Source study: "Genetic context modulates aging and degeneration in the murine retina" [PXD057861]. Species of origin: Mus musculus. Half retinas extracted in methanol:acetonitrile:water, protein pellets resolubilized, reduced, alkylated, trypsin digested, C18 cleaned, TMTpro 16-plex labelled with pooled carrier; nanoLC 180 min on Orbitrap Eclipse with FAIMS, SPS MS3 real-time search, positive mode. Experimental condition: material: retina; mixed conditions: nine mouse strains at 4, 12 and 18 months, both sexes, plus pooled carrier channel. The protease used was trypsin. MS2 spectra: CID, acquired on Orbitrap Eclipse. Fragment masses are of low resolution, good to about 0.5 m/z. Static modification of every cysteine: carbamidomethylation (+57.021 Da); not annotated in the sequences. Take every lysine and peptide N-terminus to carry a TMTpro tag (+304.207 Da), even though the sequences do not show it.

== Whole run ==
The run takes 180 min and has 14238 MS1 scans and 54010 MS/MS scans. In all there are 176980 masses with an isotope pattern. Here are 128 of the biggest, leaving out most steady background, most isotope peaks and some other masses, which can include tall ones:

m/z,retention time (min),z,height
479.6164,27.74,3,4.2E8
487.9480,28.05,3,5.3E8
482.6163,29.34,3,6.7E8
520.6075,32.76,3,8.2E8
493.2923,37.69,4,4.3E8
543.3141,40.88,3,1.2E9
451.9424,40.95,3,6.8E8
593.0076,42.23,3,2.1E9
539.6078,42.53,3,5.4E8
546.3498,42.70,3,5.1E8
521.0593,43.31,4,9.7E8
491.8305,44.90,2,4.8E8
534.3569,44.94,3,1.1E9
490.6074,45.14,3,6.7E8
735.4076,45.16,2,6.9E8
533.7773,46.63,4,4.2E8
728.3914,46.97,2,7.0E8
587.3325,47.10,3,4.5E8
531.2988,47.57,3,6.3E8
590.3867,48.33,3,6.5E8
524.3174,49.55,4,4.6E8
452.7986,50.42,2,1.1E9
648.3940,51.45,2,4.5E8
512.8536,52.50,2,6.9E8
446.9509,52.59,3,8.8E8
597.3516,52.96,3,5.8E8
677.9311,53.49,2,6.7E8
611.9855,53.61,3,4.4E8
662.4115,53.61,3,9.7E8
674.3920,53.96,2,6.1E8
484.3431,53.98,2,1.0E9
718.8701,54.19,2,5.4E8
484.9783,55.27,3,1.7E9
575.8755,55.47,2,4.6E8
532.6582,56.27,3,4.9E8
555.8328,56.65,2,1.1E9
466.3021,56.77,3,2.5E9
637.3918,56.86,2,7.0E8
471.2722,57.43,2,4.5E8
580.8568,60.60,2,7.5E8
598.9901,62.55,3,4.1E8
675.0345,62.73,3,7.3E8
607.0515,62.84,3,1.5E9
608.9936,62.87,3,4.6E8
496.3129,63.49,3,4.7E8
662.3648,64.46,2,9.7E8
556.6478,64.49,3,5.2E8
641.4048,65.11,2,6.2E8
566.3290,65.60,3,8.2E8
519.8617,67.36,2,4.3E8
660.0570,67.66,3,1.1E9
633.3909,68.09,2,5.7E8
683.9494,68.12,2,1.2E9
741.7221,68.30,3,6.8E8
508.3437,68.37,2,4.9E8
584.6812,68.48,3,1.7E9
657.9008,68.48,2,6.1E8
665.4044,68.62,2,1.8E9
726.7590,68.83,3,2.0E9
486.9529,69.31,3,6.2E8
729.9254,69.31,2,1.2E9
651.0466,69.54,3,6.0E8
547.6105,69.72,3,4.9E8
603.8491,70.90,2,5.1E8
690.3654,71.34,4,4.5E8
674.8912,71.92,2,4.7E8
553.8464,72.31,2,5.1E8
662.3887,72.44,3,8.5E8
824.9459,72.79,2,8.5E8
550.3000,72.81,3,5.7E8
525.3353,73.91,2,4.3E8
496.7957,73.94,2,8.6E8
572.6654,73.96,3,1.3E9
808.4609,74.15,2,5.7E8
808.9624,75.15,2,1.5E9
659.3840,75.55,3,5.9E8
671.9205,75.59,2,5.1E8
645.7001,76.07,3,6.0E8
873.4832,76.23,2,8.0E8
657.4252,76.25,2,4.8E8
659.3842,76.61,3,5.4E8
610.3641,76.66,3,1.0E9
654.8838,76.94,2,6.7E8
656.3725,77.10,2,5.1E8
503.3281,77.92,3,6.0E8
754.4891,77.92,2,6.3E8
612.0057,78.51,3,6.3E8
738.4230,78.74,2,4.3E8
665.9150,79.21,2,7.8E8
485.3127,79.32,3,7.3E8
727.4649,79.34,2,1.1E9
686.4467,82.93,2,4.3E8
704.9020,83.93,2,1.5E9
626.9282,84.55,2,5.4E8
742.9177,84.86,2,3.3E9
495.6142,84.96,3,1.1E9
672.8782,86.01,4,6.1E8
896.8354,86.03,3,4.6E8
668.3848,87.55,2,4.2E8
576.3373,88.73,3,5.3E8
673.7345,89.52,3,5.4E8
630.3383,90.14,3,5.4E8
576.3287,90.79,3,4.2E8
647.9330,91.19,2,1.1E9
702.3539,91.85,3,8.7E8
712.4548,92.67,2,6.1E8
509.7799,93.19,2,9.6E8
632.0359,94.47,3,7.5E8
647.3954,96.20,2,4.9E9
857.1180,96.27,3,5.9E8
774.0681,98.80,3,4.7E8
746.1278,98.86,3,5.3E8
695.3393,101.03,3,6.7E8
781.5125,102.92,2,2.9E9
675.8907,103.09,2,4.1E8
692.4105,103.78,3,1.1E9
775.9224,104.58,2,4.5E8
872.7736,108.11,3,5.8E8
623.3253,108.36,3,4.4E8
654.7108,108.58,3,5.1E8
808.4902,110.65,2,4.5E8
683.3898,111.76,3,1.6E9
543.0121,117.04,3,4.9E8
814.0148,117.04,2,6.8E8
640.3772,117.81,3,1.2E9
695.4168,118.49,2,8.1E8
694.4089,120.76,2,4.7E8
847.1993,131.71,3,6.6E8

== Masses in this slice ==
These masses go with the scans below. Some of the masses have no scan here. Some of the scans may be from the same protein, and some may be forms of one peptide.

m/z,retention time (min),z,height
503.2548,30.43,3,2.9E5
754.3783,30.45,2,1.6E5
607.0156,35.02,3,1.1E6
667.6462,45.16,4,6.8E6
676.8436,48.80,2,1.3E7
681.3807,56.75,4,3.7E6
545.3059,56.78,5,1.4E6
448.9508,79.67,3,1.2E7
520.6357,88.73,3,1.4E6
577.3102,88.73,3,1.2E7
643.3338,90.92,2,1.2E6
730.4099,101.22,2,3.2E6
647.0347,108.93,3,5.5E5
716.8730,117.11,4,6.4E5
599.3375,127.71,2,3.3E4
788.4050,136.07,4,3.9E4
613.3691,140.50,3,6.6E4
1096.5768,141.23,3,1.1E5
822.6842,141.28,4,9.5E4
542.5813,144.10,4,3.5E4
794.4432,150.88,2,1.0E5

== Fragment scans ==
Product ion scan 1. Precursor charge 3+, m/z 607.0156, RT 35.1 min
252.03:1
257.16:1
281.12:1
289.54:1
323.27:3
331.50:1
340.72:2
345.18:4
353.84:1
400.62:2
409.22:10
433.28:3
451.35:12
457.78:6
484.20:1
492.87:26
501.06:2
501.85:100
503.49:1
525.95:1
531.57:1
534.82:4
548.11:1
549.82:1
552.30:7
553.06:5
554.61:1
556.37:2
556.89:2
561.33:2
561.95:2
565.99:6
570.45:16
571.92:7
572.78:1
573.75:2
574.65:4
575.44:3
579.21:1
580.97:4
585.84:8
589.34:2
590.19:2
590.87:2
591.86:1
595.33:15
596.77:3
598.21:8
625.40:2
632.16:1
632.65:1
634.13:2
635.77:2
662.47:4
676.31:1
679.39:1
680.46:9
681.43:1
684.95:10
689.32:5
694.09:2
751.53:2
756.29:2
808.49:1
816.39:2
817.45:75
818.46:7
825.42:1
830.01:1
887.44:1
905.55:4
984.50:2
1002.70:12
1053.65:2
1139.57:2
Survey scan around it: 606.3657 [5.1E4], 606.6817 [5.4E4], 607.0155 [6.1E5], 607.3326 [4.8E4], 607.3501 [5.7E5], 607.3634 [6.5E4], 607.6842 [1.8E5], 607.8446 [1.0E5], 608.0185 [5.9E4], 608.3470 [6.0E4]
Top hit: QQQQPPGAQTK (prob. 99%)
Source protein: Cone-rod homeobox protein (Crx, O54751)
Ion assignments: 409.22 = b4++; 451.35 = y1+; 457.78 = b5++; 492.87 = y7-H2O++; 501.85 = y7++; 534.82 = b7++; 552.30 = y2+; 565.99 = y8++; 570.45 = b8++; 662.47 = y3-H2O+; 680.46 = y3+; 681.43 = y3+ iso1; 684.95 = b10++ or y10-H2O++; 689.32 = b3+; 751.53 = y4+; 817.45 = b4+; 818.46 = b4+ iso1; 905.55 = y6+; 1002.70 = y7+

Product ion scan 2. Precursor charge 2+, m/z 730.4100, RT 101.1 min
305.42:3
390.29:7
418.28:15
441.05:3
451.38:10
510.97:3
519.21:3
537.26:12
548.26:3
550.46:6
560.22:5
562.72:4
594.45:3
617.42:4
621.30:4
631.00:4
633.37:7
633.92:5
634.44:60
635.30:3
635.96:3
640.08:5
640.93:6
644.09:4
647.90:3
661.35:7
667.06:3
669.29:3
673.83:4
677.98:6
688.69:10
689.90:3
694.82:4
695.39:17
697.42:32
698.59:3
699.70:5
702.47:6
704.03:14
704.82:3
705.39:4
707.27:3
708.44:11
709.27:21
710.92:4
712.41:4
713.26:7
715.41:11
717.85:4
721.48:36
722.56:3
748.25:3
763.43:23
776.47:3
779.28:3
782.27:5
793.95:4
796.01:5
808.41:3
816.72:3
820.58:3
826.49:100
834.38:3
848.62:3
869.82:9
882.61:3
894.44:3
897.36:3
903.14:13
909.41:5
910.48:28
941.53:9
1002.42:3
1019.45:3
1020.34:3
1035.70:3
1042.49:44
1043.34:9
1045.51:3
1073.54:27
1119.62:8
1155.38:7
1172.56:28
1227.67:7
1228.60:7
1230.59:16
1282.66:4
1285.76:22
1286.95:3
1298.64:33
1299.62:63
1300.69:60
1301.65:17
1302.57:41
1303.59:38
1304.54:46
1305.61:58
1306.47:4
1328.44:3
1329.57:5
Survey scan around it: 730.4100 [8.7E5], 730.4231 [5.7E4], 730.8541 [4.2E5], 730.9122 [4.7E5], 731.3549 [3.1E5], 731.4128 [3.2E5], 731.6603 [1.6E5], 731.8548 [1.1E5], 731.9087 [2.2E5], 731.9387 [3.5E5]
Top hit: LTDEFYVLR (prob. 99%)
Source protein: Nucleoredoxin-like protein 1 (Nxnl1, Q8VC33)
Ion assignments: 390.29 = a1+; 418.28 = b1+; 634.44 = b3+; 635.30 = b3+ iso1; 697.42 = y5+; 698.59 = y5+ iso1; 721.48 = parent-H2O++; 763.43 = b4+; 808.41 = y6-H2O+; 826.49 = y6+; 910.48 = b5+; 941.53 = y7+; 1042.49 = y8+; 1043.34 = y8+ iso1; 1045.51 = a6+; 1073.54 = b6+; 1172.56 = b7+; 1285.76 = b8+; 1286.95 = b8+ iso1

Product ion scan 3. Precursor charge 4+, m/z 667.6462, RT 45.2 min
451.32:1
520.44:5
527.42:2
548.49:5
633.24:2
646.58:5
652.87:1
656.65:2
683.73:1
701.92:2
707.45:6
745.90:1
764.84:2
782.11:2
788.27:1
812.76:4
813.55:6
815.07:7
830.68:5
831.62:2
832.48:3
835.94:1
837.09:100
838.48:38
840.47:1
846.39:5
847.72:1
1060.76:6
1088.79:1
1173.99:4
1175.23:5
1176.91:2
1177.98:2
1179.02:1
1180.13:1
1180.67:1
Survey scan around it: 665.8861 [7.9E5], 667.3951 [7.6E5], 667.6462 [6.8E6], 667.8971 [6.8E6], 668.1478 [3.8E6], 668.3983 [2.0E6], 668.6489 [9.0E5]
Top hit: AGSSKPEASRPLTTGAPK (prob. 99%)
Source protein: NADH:ubiquinone oxidoreductase core subunit V3 (Ndufv3, Q3U422)
Ion assignments: 527.42 = b10+++; 548.49 = y2+; 815.07 = y13++; 1060.76 = b16++

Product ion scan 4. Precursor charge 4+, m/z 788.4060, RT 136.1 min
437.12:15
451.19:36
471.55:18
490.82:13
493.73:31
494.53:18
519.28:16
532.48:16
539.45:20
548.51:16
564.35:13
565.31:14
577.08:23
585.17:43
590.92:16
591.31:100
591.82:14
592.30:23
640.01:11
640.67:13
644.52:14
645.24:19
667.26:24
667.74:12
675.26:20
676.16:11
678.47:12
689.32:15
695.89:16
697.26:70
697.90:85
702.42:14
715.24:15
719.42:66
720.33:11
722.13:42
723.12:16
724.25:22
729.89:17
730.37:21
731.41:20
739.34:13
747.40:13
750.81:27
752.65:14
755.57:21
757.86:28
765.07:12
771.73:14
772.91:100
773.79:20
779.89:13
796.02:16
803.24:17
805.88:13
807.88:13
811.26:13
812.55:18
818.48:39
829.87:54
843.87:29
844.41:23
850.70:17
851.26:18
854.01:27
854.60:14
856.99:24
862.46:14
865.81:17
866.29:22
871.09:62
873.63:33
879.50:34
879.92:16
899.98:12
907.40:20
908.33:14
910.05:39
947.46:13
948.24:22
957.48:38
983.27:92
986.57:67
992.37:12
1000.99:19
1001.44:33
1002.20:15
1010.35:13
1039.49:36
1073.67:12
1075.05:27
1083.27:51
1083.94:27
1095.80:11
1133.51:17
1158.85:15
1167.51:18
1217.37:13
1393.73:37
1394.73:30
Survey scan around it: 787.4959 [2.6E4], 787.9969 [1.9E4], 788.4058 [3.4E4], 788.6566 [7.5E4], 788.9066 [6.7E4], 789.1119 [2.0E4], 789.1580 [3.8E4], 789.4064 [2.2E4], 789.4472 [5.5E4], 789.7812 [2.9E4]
Top hit: AYYNGISLFNNPVPYWEVQPATFR (prob. 99%)
Source protein: Biglycan (Bgn, P28653)
Ion assignments: 539.45 = b2+; 591.31 = y5+; 702.42 = b3+; 719.42 = y6+; 720.33 = y6+ iso1; 818.48 = y7+; 829.87 = b12++; 879.50 = b13++; 947.46 = y8+; 983.27 = y16++; 986.57 = b6+; 1039.49 = y17++; 1073.67 = b7+; 1083.27 = y18++; 1133.51 = y9+; 1393.73 = y11+; 1394.73 = y11+ iso1

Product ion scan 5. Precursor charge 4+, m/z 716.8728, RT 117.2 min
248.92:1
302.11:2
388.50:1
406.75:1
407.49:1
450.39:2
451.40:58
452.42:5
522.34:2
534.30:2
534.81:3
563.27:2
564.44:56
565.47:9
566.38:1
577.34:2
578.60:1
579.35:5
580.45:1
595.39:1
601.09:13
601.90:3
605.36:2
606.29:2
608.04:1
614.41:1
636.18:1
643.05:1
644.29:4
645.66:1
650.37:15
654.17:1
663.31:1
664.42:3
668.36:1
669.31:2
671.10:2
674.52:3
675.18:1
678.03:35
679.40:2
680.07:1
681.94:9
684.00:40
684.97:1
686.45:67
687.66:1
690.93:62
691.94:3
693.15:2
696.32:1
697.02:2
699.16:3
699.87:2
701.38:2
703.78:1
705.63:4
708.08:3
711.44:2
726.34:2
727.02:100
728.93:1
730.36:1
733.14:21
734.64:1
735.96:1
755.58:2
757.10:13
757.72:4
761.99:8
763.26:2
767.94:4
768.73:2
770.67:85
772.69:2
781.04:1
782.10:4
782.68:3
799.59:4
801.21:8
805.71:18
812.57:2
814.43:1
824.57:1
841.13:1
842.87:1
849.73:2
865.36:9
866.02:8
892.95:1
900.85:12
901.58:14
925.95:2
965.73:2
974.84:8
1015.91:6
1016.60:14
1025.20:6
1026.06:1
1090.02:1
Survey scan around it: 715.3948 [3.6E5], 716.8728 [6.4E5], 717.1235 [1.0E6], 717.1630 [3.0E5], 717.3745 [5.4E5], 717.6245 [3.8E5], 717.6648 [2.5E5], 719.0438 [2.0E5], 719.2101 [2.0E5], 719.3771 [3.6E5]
Top hit: unassigned

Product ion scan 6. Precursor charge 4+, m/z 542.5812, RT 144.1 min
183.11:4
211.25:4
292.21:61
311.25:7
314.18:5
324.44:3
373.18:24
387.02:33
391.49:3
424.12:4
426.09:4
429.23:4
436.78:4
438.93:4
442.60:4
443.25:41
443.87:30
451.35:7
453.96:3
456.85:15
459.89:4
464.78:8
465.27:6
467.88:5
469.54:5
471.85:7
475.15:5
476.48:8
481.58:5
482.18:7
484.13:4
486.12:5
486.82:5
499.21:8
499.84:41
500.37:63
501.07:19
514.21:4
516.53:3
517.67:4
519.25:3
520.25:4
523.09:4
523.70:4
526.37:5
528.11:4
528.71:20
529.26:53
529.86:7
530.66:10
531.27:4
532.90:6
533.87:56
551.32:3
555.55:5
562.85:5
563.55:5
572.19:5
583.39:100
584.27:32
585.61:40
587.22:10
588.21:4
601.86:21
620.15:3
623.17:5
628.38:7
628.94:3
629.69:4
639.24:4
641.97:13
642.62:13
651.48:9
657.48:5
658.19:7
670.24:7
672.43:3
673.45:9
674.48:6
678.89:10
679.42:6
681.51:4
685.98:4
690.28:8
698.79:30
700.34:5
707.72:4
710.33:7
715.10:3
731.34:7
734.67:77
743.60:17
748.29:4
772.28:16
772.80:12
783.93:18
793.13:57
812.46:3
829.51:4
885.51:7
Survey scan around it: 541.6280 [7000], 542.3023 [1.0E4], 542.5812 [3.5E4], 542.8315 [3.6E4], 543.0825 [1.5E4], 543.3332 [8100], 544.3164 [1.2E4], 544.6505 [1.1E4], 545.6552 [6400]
Top hit: LSPAVLLSGLTEVPIPTR (prob. 99%)
Source protein: Electroneutral sodium bicarbonate exchanger 1 (Slc4a8, Q8JZR6)
Ion assignments: 292.21 = y5++; 373.18 = y3+; 456.85 = y8++; 583.39 = y5+; 584.27 = y5+ iso1; 585.61 = y11++; 641.97 = y12++; 673.45 = b4+; 678.89 = b11++; 698.79 = y13++; 734.67 = b12-H2O++; 743.60 = b12++; 772.28 = b5+; 783.93 = y15++ or b13-H2O++; 793.13 = b13++; 885.51 = b6+

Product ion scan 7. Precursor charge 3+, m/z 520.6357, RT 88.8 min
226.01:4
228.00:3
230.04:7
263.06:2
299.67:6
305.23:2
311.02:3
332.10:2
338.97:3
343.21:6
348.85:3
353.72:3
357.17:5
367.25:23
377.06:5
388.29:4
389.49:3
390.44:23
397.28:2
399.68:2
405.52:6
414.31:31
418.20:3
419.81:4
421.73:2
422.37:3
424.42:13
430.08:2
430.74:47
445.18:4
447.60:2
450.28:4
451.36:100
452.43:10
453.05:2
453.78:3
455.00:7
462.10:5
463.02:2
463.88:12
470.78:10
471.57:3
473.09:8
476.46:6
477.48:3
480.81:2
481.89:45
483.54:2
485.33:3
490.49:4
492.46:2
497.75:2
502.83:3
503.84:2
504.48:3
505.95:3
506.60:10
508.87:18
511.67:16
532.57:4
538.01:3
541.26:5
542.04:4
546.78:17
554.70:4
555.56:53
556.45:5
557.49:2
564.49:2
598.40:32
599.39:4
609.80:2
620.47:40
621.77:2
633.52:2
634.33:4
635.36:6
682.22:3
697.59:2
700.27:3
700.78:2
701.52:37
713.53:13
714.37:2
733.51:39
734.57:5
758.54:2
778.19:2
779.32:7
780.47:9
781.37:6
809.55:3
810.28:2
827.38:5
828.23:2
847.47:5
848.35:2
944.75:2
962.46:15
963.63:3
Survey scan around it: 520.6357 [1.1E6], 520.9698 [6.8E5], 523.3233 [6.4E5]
Top hit: DSIINDFK (prob. 99%)
Source protein: Probable ATP-dependent RNA helicase DDX46 (Ddx46, Q569Z5)
Ion assignments: 367.25 = b4++; 414.31 = y4++; 424.42 = b5++; 451.36 = y1+; 452.43 = y1+ iso1; 470.78 = y5++; 481.89 = b6++; 546.78 = b7-H2O++ or b7-NH3++; 555.56 = b7++; 598.40 = y2+; 599.39 = y2+ iso1; 620.47 = b3+; 713.53 = y3+; 714.37 = y3+ iso1; 733.51 = b4+; 734.57 = b4+ iso1; 847.47 = b5+; 848.35 = b5+ iso1; 962.46 = b6+; 963.63 = b6+ iso1

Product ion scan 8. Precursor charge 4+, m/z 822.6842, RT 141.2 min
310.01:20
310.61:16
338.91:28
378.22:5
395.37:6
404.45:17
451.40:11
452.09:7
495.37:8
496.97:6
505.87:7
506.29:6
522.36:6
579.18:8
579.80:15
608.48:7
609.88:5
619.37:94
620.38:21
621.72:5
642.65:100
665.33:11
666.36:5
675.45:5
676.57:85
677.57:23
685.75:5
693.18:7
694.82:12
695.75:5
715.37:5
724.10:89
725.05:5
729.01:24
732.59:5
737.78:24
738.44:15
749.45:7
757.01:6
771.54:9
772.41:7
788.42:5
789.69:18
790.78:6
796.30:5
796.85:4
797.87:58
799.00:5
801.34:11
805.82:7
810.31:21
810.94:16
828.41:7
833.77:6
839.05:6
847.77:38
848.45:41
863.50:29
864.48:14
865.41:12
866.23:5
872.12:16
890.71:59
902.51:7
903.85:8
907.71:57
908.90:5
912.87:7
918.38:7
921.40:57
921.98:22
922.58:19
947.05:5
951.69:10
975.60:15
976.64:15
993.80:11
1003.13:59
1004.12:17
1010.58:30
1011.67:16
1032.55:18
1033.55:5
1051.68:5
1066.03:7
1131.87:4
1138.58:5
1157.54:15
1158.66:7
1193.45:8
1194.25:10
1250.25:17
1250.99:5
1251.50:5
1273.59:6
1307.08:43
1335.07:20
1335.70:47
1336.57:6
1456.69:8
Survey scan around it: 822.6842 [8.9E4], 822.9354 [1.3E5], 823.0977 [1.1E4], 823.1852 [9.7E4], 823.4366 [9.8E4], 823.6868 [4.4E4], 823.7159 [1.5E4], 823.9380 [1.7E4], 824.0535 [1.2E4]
Top hit: VSDSGLFFDDSYGFYPGQVLIGPAK (prob. 99%)
Source protein: (E3-independent) E2 ubiquitin-conjugating enzyme UBE2O (Ube2o, Q6ZPJ3)
Ion assignments: 338.91 = y4++; 395.37 = y5++; 404.45 = b1+; 451.40 = y1+; 522.36 = y2+; 619.37 = y3+; 620.38 = y3+ iso1; 642.65 = y10++; 665.33 = a4+; 675.45 = b4-H2O+; 676.57 = y4+; 677.57 = y4+ iso1; 724.10 = y11++; 771.54 = y5-H2O+; 789.69 = y5+; 790.78 = y5+ iso1; 797.87 = y12++; 810.31 = b12-H2O++; 847.77 = b13++; 863.50 = b6+; 864.48 = b6+ iso1; 902.51 = y6+; 907.71 = y14++; 921.40 = b14++; 1003.13 = b15++; 1010.58 = b7+; 1011.67 = b7+ iso1; 1051.68 = b16++; 1066.03 = y17++; 1157.54 = b8+; 1158.66 = b8+ iso1; 1193.45 = b19++; 1250.25 = b20++; 1307.08 = b21++; 1335.07 = b22++; 1456.69 = b11-H2O+

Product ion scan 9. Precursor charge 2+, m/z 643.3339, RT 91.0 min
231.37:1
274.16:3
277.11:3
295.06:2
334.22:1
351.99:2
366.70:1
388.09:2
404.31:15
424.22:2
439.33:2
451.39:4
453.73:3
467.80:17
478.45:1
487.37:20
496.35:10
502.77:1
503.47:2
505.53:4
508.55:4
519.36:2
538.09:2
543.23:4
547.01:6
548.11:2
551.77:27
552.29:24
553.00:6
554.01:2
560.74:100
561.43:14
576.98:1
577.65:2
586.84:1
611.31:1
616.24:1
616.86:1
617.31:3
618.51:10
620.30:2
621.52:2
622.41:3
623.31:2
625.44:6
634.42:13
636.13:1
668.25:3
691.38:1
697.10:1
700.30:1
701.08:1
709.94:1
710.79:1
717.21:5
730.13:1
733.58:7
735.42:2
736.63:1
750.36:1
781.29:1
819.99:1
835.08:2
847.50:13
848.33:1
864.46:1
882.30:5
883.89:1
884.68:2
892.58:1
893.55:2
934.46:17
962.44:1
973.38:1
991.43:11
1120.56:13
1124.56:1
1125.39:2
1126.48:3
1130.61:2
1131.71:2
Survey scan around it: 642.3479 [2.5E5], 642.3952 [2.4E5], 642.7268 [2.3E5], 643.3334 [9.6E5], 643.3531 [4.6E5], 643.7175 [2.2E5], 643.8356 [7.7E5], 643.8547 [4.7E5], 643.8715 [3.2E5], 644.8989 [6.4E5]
Top hit: VTLDNSGEF (prob. 99%)
Source protein: Endonuclease domain-containing 1 protein (Endod1, Q8C522)
Ion assignments: 277.11 = y2-H2O+; 295.06 = y2+; 351.99 = y3+; 404.31 = b1+; 439.33 = y4+; 487.37 = b2-H2O+; 505.53 = b2+; 618.51 = b3+; 634.42 = parent-H2O++; 668.25 = y6+; 733.58 = b4+; 847.50 = b5+; 848.33 = b5+ iso1; 882.30 = y8+; 934.46 = b6+; 991.43 = b7+; 1120.56 = b8+

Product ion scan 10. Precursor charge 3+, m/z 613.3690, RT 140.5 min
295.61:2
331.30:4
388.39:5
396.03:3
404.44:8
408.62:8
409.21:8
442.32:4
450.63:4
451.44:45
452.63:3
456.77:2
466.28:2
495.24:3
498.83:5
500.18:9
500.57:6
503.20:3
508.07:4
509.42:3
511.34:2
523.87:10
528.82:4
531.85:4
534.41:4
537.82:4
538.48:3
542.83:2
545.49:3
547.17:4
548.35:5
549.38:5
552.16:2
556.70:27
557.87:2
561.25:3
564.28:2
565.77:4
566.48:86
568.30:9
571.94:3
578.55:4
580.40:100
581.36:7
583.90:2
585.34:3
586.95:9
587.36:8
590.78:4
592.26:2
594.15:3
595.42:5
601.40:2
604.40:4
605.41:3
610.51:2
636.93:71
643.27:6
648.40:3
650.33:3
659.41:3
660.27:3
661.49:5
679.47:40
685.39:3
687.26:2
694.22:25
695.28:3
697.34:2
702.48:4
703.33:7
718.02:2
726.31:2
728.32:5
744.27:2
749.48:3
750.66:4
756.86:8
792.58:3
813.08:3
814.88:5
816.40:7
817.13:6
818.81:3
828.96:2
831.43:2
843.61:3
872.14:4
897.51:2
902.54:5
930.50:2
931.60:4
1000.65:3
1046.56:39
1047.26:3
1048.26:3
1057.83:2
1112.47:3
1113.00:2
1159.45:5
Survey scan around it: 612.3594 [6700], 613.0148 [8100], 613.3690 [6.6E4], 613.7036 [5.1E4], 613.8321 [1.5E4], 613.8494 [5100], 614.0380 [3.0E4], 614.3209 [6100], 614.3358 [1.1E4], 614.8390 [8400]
Top hit: VWLIDDILDK (prob. 99%)
Source protein: Pseudouridylate synthase 1 homolog (Pus1, Q9WU56)
Ion assignments: 404.44 = b1+; 451.44 = y1+; 452.63 = y1+ iso1; 523.87 = b6++; 566.48 = y2+; 568.30 = y7++; 580.40 = b7++; 636.93 = b8++; 679.47 = y3+; 694.22 = b9++; 792.58 = y4+; 931.60 = b5+; 1046.56 = b6+

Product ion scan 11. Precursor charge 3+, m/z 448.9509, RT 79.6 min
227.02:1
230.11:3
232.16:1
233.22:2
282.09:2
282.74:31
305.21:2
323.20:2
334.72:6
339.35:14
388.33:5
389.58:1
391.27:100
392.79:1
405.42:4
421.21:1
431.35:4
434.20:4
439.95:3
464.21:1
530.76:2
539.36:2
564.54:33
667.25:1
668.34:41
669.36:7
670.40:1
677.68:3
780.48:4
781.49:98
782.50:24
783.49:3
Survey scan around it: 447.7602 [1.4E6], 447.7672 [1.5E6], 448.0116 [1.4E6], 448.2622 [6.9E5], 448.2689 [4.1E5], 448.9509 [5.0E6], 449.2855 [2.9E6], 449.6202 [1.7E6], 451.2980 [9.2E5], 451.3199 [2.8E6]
Top hit: no peptide assigned

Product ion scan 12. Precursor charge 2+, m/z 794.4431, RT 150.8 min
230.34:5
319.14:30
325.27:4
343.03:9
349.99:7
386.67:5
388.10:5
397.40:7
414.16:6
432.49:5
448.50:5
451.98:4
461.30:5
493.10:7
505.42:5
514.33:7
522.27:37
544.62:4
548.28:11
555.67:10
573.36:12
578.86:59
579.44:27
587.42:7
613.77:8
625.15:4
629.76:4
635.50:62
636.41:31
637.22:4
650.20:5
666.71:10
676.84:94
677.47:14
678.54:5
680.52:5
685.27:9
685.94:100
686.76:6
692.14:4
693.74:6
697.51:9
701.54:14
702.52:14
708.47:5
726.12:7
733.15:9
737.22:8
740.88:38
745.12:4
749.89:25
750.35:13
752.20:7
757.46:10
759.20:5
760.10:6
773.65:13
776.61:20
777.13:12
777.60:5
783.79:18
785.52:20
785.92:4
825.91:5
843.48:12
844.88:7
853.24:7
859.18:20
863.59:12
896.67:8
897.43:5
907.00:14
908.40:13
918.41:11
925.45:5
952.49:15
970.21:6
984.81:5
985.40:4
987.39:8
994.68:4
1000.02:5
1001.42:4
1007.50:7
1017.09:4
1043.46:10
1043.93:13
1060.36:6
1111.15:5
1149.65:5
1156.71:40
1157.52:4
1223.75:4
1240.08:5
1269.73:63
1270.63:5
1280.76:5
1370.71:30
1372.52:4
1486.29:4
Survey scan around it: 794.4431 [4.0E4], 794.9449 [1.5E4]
Top hit: SLMPYFLLTQA (prob. 99%)
Source protein: 26S proteasome non-ATPase regulatory subunit 3 (Psmd3, P14685)
Ion assignments: 319.14 = y3+; 414.16 = y4-H2O+; 505.42 = b2+; 785.52 = parent-H2O++; 952.49 = y8+; 1043.46 = b6+; 1156.71 = b7+; 1157.52 = b7+ iso1; 1269.73 = b8+; 1270.63 = b8+ iso1; 1370.71 = b9+

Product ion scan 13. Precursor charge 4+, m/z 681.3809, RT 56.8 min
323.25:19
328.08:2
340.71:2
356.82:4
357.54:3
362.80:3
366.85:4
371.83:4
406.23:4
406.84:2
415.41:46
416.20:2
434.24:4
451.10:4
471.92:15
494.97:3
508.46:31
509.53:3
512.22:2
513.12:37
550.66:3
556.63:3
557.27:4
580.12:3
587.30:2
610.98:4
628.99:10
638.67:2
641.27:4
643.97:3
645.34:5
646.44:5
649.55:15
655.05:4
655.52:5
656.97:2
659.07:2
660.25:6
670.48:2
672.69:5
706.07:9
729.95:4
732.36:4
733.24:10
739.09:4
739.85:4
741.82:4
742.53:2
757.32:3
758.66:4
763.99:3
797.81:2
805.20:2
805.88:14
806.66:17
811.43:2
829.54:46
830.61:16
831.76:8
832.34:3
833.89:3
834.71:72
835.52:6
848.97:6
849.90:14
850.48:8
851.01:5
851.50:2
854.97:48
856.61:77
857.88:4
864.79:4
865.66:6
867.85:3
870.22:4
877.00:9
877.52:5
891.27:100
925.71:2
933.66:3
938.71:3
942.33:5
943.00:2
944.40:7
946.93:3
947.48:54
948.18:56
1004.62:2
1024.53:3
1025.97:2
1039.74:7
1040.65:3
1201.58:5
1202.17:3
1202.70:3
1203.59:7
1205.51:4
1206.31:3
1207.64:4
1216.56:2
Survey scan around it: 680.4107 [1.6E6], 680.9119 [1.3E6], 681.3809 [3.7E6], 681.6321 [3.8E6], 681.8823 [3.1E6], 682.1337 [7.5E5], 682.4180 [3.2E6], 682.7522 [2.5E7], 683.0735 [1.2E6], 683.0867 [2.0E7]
Top hit: ESAKPCEAEGILPSHGK (prob. 99%)
Source protein: NADH:ubiquinone oxidoreductase core subunit V3 (Ndufv3, Q3U422)
Ion assignments: 323.25 = y3++; 415.41 = y5++; 471.92 = y6++; 508.46 = y2+; 509.53 = y2+ iso1; 513.12 = b4++; 645.34 = y3+; 706.07 = b7++; 733.24 = b15-H2O+++ or b8-NH3++; 805.88 = b9++; 829.54 = y5+; 830.61 = y5+ iso1; 834.71 = b10++; 849.90 = y13++; 891.27 = b11++; 947.48 = b12++

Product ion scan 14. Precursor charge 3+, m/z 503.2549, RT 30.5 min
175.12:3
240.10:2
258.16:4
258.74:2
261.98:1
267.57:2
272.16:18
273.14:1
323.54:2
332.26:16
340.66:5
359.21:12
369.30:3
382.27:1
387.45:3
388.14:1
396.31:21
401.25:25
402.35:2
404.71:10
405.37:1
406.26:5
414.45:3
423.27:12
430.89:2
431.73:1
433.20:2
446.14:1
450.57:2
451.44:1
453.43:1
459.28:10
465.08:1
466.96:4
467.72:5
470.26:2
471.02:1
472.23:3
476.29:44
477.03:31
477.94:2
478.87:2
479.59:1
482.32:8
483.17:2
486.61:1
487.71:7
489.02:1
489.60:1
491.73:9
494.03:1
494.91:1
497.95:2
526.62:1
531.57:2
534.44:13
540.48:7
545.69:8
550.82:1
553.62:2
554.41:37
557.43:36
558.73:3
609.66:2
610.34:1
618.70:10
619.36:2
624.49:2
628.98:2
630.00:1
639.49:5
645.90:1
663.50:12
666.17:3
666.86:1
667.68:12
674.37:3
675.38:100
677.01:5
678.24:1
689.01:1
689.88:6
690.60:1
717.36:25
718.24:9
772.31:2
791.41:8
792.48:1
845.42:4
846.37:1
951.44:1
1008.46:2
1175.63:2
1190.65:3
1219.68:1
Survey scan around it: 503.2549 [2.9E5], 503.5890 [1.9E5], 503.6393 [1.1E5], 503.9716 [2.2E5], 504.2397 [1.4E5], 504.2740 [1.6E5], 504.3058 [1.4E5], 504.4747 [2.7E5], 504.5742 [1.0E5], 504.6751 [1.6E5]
Top hit: TQEQCGVEPR (prob. 99%)
Source protein: Protein phosphatase 1 regulatory subunit 1A (Ppp1r1a, Q9ERT9)
Ion assignments: 175.12 = y1+; 272.16 = y2+; 332.26 = b3++; 359.21 = y6++; 396.31 = b4++; 401.25 = y3+; 402.35 = y3+ iso1; 406.26 = b1+; 423.27 = y7++; 476.29 = b5++; 478.87 = y8-H2O++; 482.32 = y4-H2O+; 483.17 = y4-H2O+ iso1; 487.71 = y8++; 534.44 = b2+; 554.41 = b7++; 557.43 = y5+; 618.70 = b8++; 663.50 = b3+; 667.68 = b9++; 717.36 = y6+; 718.24 = y6+ iso1; 791.41 = b4+; 792.48 = b4+ iso1; 845.42 = y7+; 846.37 = y7+ iso1

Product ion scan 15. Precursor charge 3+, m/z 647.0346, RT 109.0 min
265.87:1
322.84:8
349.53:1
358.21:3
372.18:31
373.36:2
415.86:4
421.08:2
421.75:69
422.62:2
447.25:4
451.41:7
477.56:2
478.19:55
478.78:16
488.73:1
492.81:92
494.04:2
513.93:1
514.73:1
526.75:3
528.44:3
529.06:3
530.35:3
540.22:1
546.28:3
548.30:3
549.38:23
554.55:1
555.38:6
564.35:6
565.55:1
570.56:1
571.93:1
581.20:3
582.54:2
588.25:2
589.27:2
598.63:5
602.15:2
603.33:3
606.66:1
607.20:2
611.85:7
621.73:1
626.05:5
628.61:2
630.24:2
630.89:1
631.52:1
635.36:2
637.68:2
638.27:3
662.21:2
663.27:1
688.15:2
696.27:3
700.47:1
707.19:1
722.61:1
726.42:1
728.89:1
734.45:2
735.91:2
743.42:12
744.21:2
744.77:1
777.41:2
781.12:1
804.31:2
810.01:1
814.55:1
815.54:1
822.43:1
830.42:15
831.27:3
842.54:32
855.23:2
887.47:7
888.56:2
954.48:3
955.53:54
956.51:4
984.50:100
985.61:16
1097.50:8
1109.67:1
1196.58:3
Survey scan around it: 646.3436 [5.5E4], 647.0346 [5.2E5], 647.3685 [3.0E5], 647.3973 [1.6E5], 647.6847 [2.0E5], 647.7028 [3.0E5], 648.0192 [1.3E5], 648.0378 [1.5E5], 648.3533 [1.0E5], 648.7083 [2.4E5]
Top hit: PQNVVLPGPAPWGFR (prob. 99%)
Source protein: PDZ and LIM domain protein 3 (Pdlim3, O70209)
Ion assignments: 372.18 = b4++; 415.86 = y7++; 421.75 = b5++; 478.19 = b6++; 492.81 = y9++; 526.75 = b7++; 530.35 = b2+; 546.28 = b8-H2O++; 548.30 = y4-NH3+; 549.38 = y10++; 555.38 = b8++; 662.21 = y5+; 663.27 = y5+ iso1; 743.42 = b4+; 830.42 = y7+; 831.27 = y7+ iso1; 842.54 = b5+; 887.47 = y8+; 888.56 = y8+ iso1; 955.53 = b6+; 956.51 = b6+ iso1; 984.50 = y9+; 985.61 = y9+ iso1; 1097.50 = y10+; 1196.58 = y11+

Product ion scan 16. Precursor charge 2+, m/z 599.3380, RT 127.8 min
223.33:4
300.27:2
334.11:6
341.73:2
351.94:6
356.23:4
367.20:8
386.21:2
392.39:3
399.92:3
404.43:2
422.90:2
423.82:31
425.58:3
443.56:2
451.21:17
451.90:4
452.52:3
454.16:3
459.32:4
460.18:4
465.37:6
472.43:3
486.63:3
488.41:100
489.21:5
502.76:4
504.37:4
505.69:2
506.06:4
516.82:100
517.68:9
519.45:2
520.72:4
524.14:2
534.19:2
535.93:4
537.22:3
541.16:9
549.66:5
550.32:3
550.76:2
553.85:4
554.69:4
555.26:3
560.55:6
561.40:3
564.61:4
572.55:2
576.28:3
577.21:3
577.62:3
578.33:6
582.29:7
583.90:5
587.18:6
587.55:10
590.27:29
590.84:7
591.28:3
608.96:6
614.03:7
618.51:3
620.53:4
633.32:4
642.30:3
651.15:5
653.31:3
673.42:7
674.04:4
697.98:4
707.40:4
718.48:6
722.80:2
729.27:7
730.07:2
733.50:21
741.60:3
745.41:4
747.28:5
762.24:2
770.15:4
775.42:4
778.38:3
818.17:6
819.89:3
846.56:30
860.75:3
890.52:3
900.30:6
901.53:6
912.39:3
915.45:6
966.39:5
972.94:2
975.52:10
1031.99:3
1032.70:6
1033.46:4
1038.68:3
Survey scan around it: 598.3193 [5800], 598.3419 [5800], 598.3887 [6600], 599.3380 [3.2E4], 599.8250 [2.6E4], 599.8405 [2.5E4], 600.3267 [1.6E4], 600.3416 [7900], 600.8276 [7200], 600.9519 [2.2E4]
Top hit: SDLLLEGF (prob. 99%)
Source protein: Myosin-10 (Myh10, Q61879)
Ion assignments: 392.39 = b1+; 578.33 = y5+; 590.27 = parent-H2O++; 673.42 = y6-H2O+; 733.50 = b4+; 846.56 = b5+; 975.52 = b6+; 1032.70 = b7+

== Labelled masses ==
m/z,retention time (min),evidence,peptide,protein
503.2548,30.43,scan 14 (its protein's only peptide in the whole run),TQEQCGVEPR,Ppp1r1a (rests on one peptide)
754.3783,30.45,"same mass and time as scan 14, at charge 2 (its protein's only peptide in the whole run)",TQEQCGVEPR,Ppp1r1a (rests on one peptide)
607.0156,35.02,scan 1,QQQQPPGAQTK,Crx
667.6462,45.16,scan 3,AGSSKPEASRPLTTGAPK,Ndufv3
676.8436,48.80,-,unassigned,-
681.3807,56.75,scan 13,ESAKPCEAEGILPSHGK,Ndufv3
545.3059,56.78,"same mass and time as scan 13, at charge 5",ESAKPCEAEGILPSHGK,Ndufv3
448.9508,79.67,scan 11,unassigned,-
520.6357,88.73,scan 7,DSIINDFK,Ddx46
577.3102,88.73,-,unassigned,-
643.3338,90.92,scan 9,VTLDNSGEF,Endod1
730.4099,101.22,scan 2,LTDEFYVLR,Nxnl1
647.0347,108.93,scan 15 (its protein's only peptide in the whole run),PQNVVLPGPAPWGFR,Pdlim3 (rests on one peptide)
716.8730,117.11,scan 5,unassigned,-
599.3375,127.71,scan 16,SDLLLEGF,Myh10
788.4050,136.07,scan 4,AYYNGISLFNNPVPYWEVQPATFR,Bgn
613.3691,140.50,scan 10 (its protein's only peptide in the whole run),VWLIDDILDK,Pus1 (rests on one peptide)
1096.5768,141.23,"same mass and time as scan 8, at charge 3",VSDSGLFFDDSYGFYPGQVLIGPAK,Ube2o
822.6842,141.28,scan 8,VSDSGLFFDDSYGFYPGQVLIGPAK,Ube2o
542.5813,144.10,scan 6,LSPAVLLSGLTEVPIPTR,Slc4a8
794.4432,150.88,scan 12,SLMPYFLLTQA,Psmd3

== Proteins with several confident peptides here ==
- Scans 3 and 13: 2 peptides of NADH:ubiquinone oxidoreductase core subunit V3 (Ndufv3, Q3U422). These scans cover residues 184-201 and 278-294 of its 468 residues.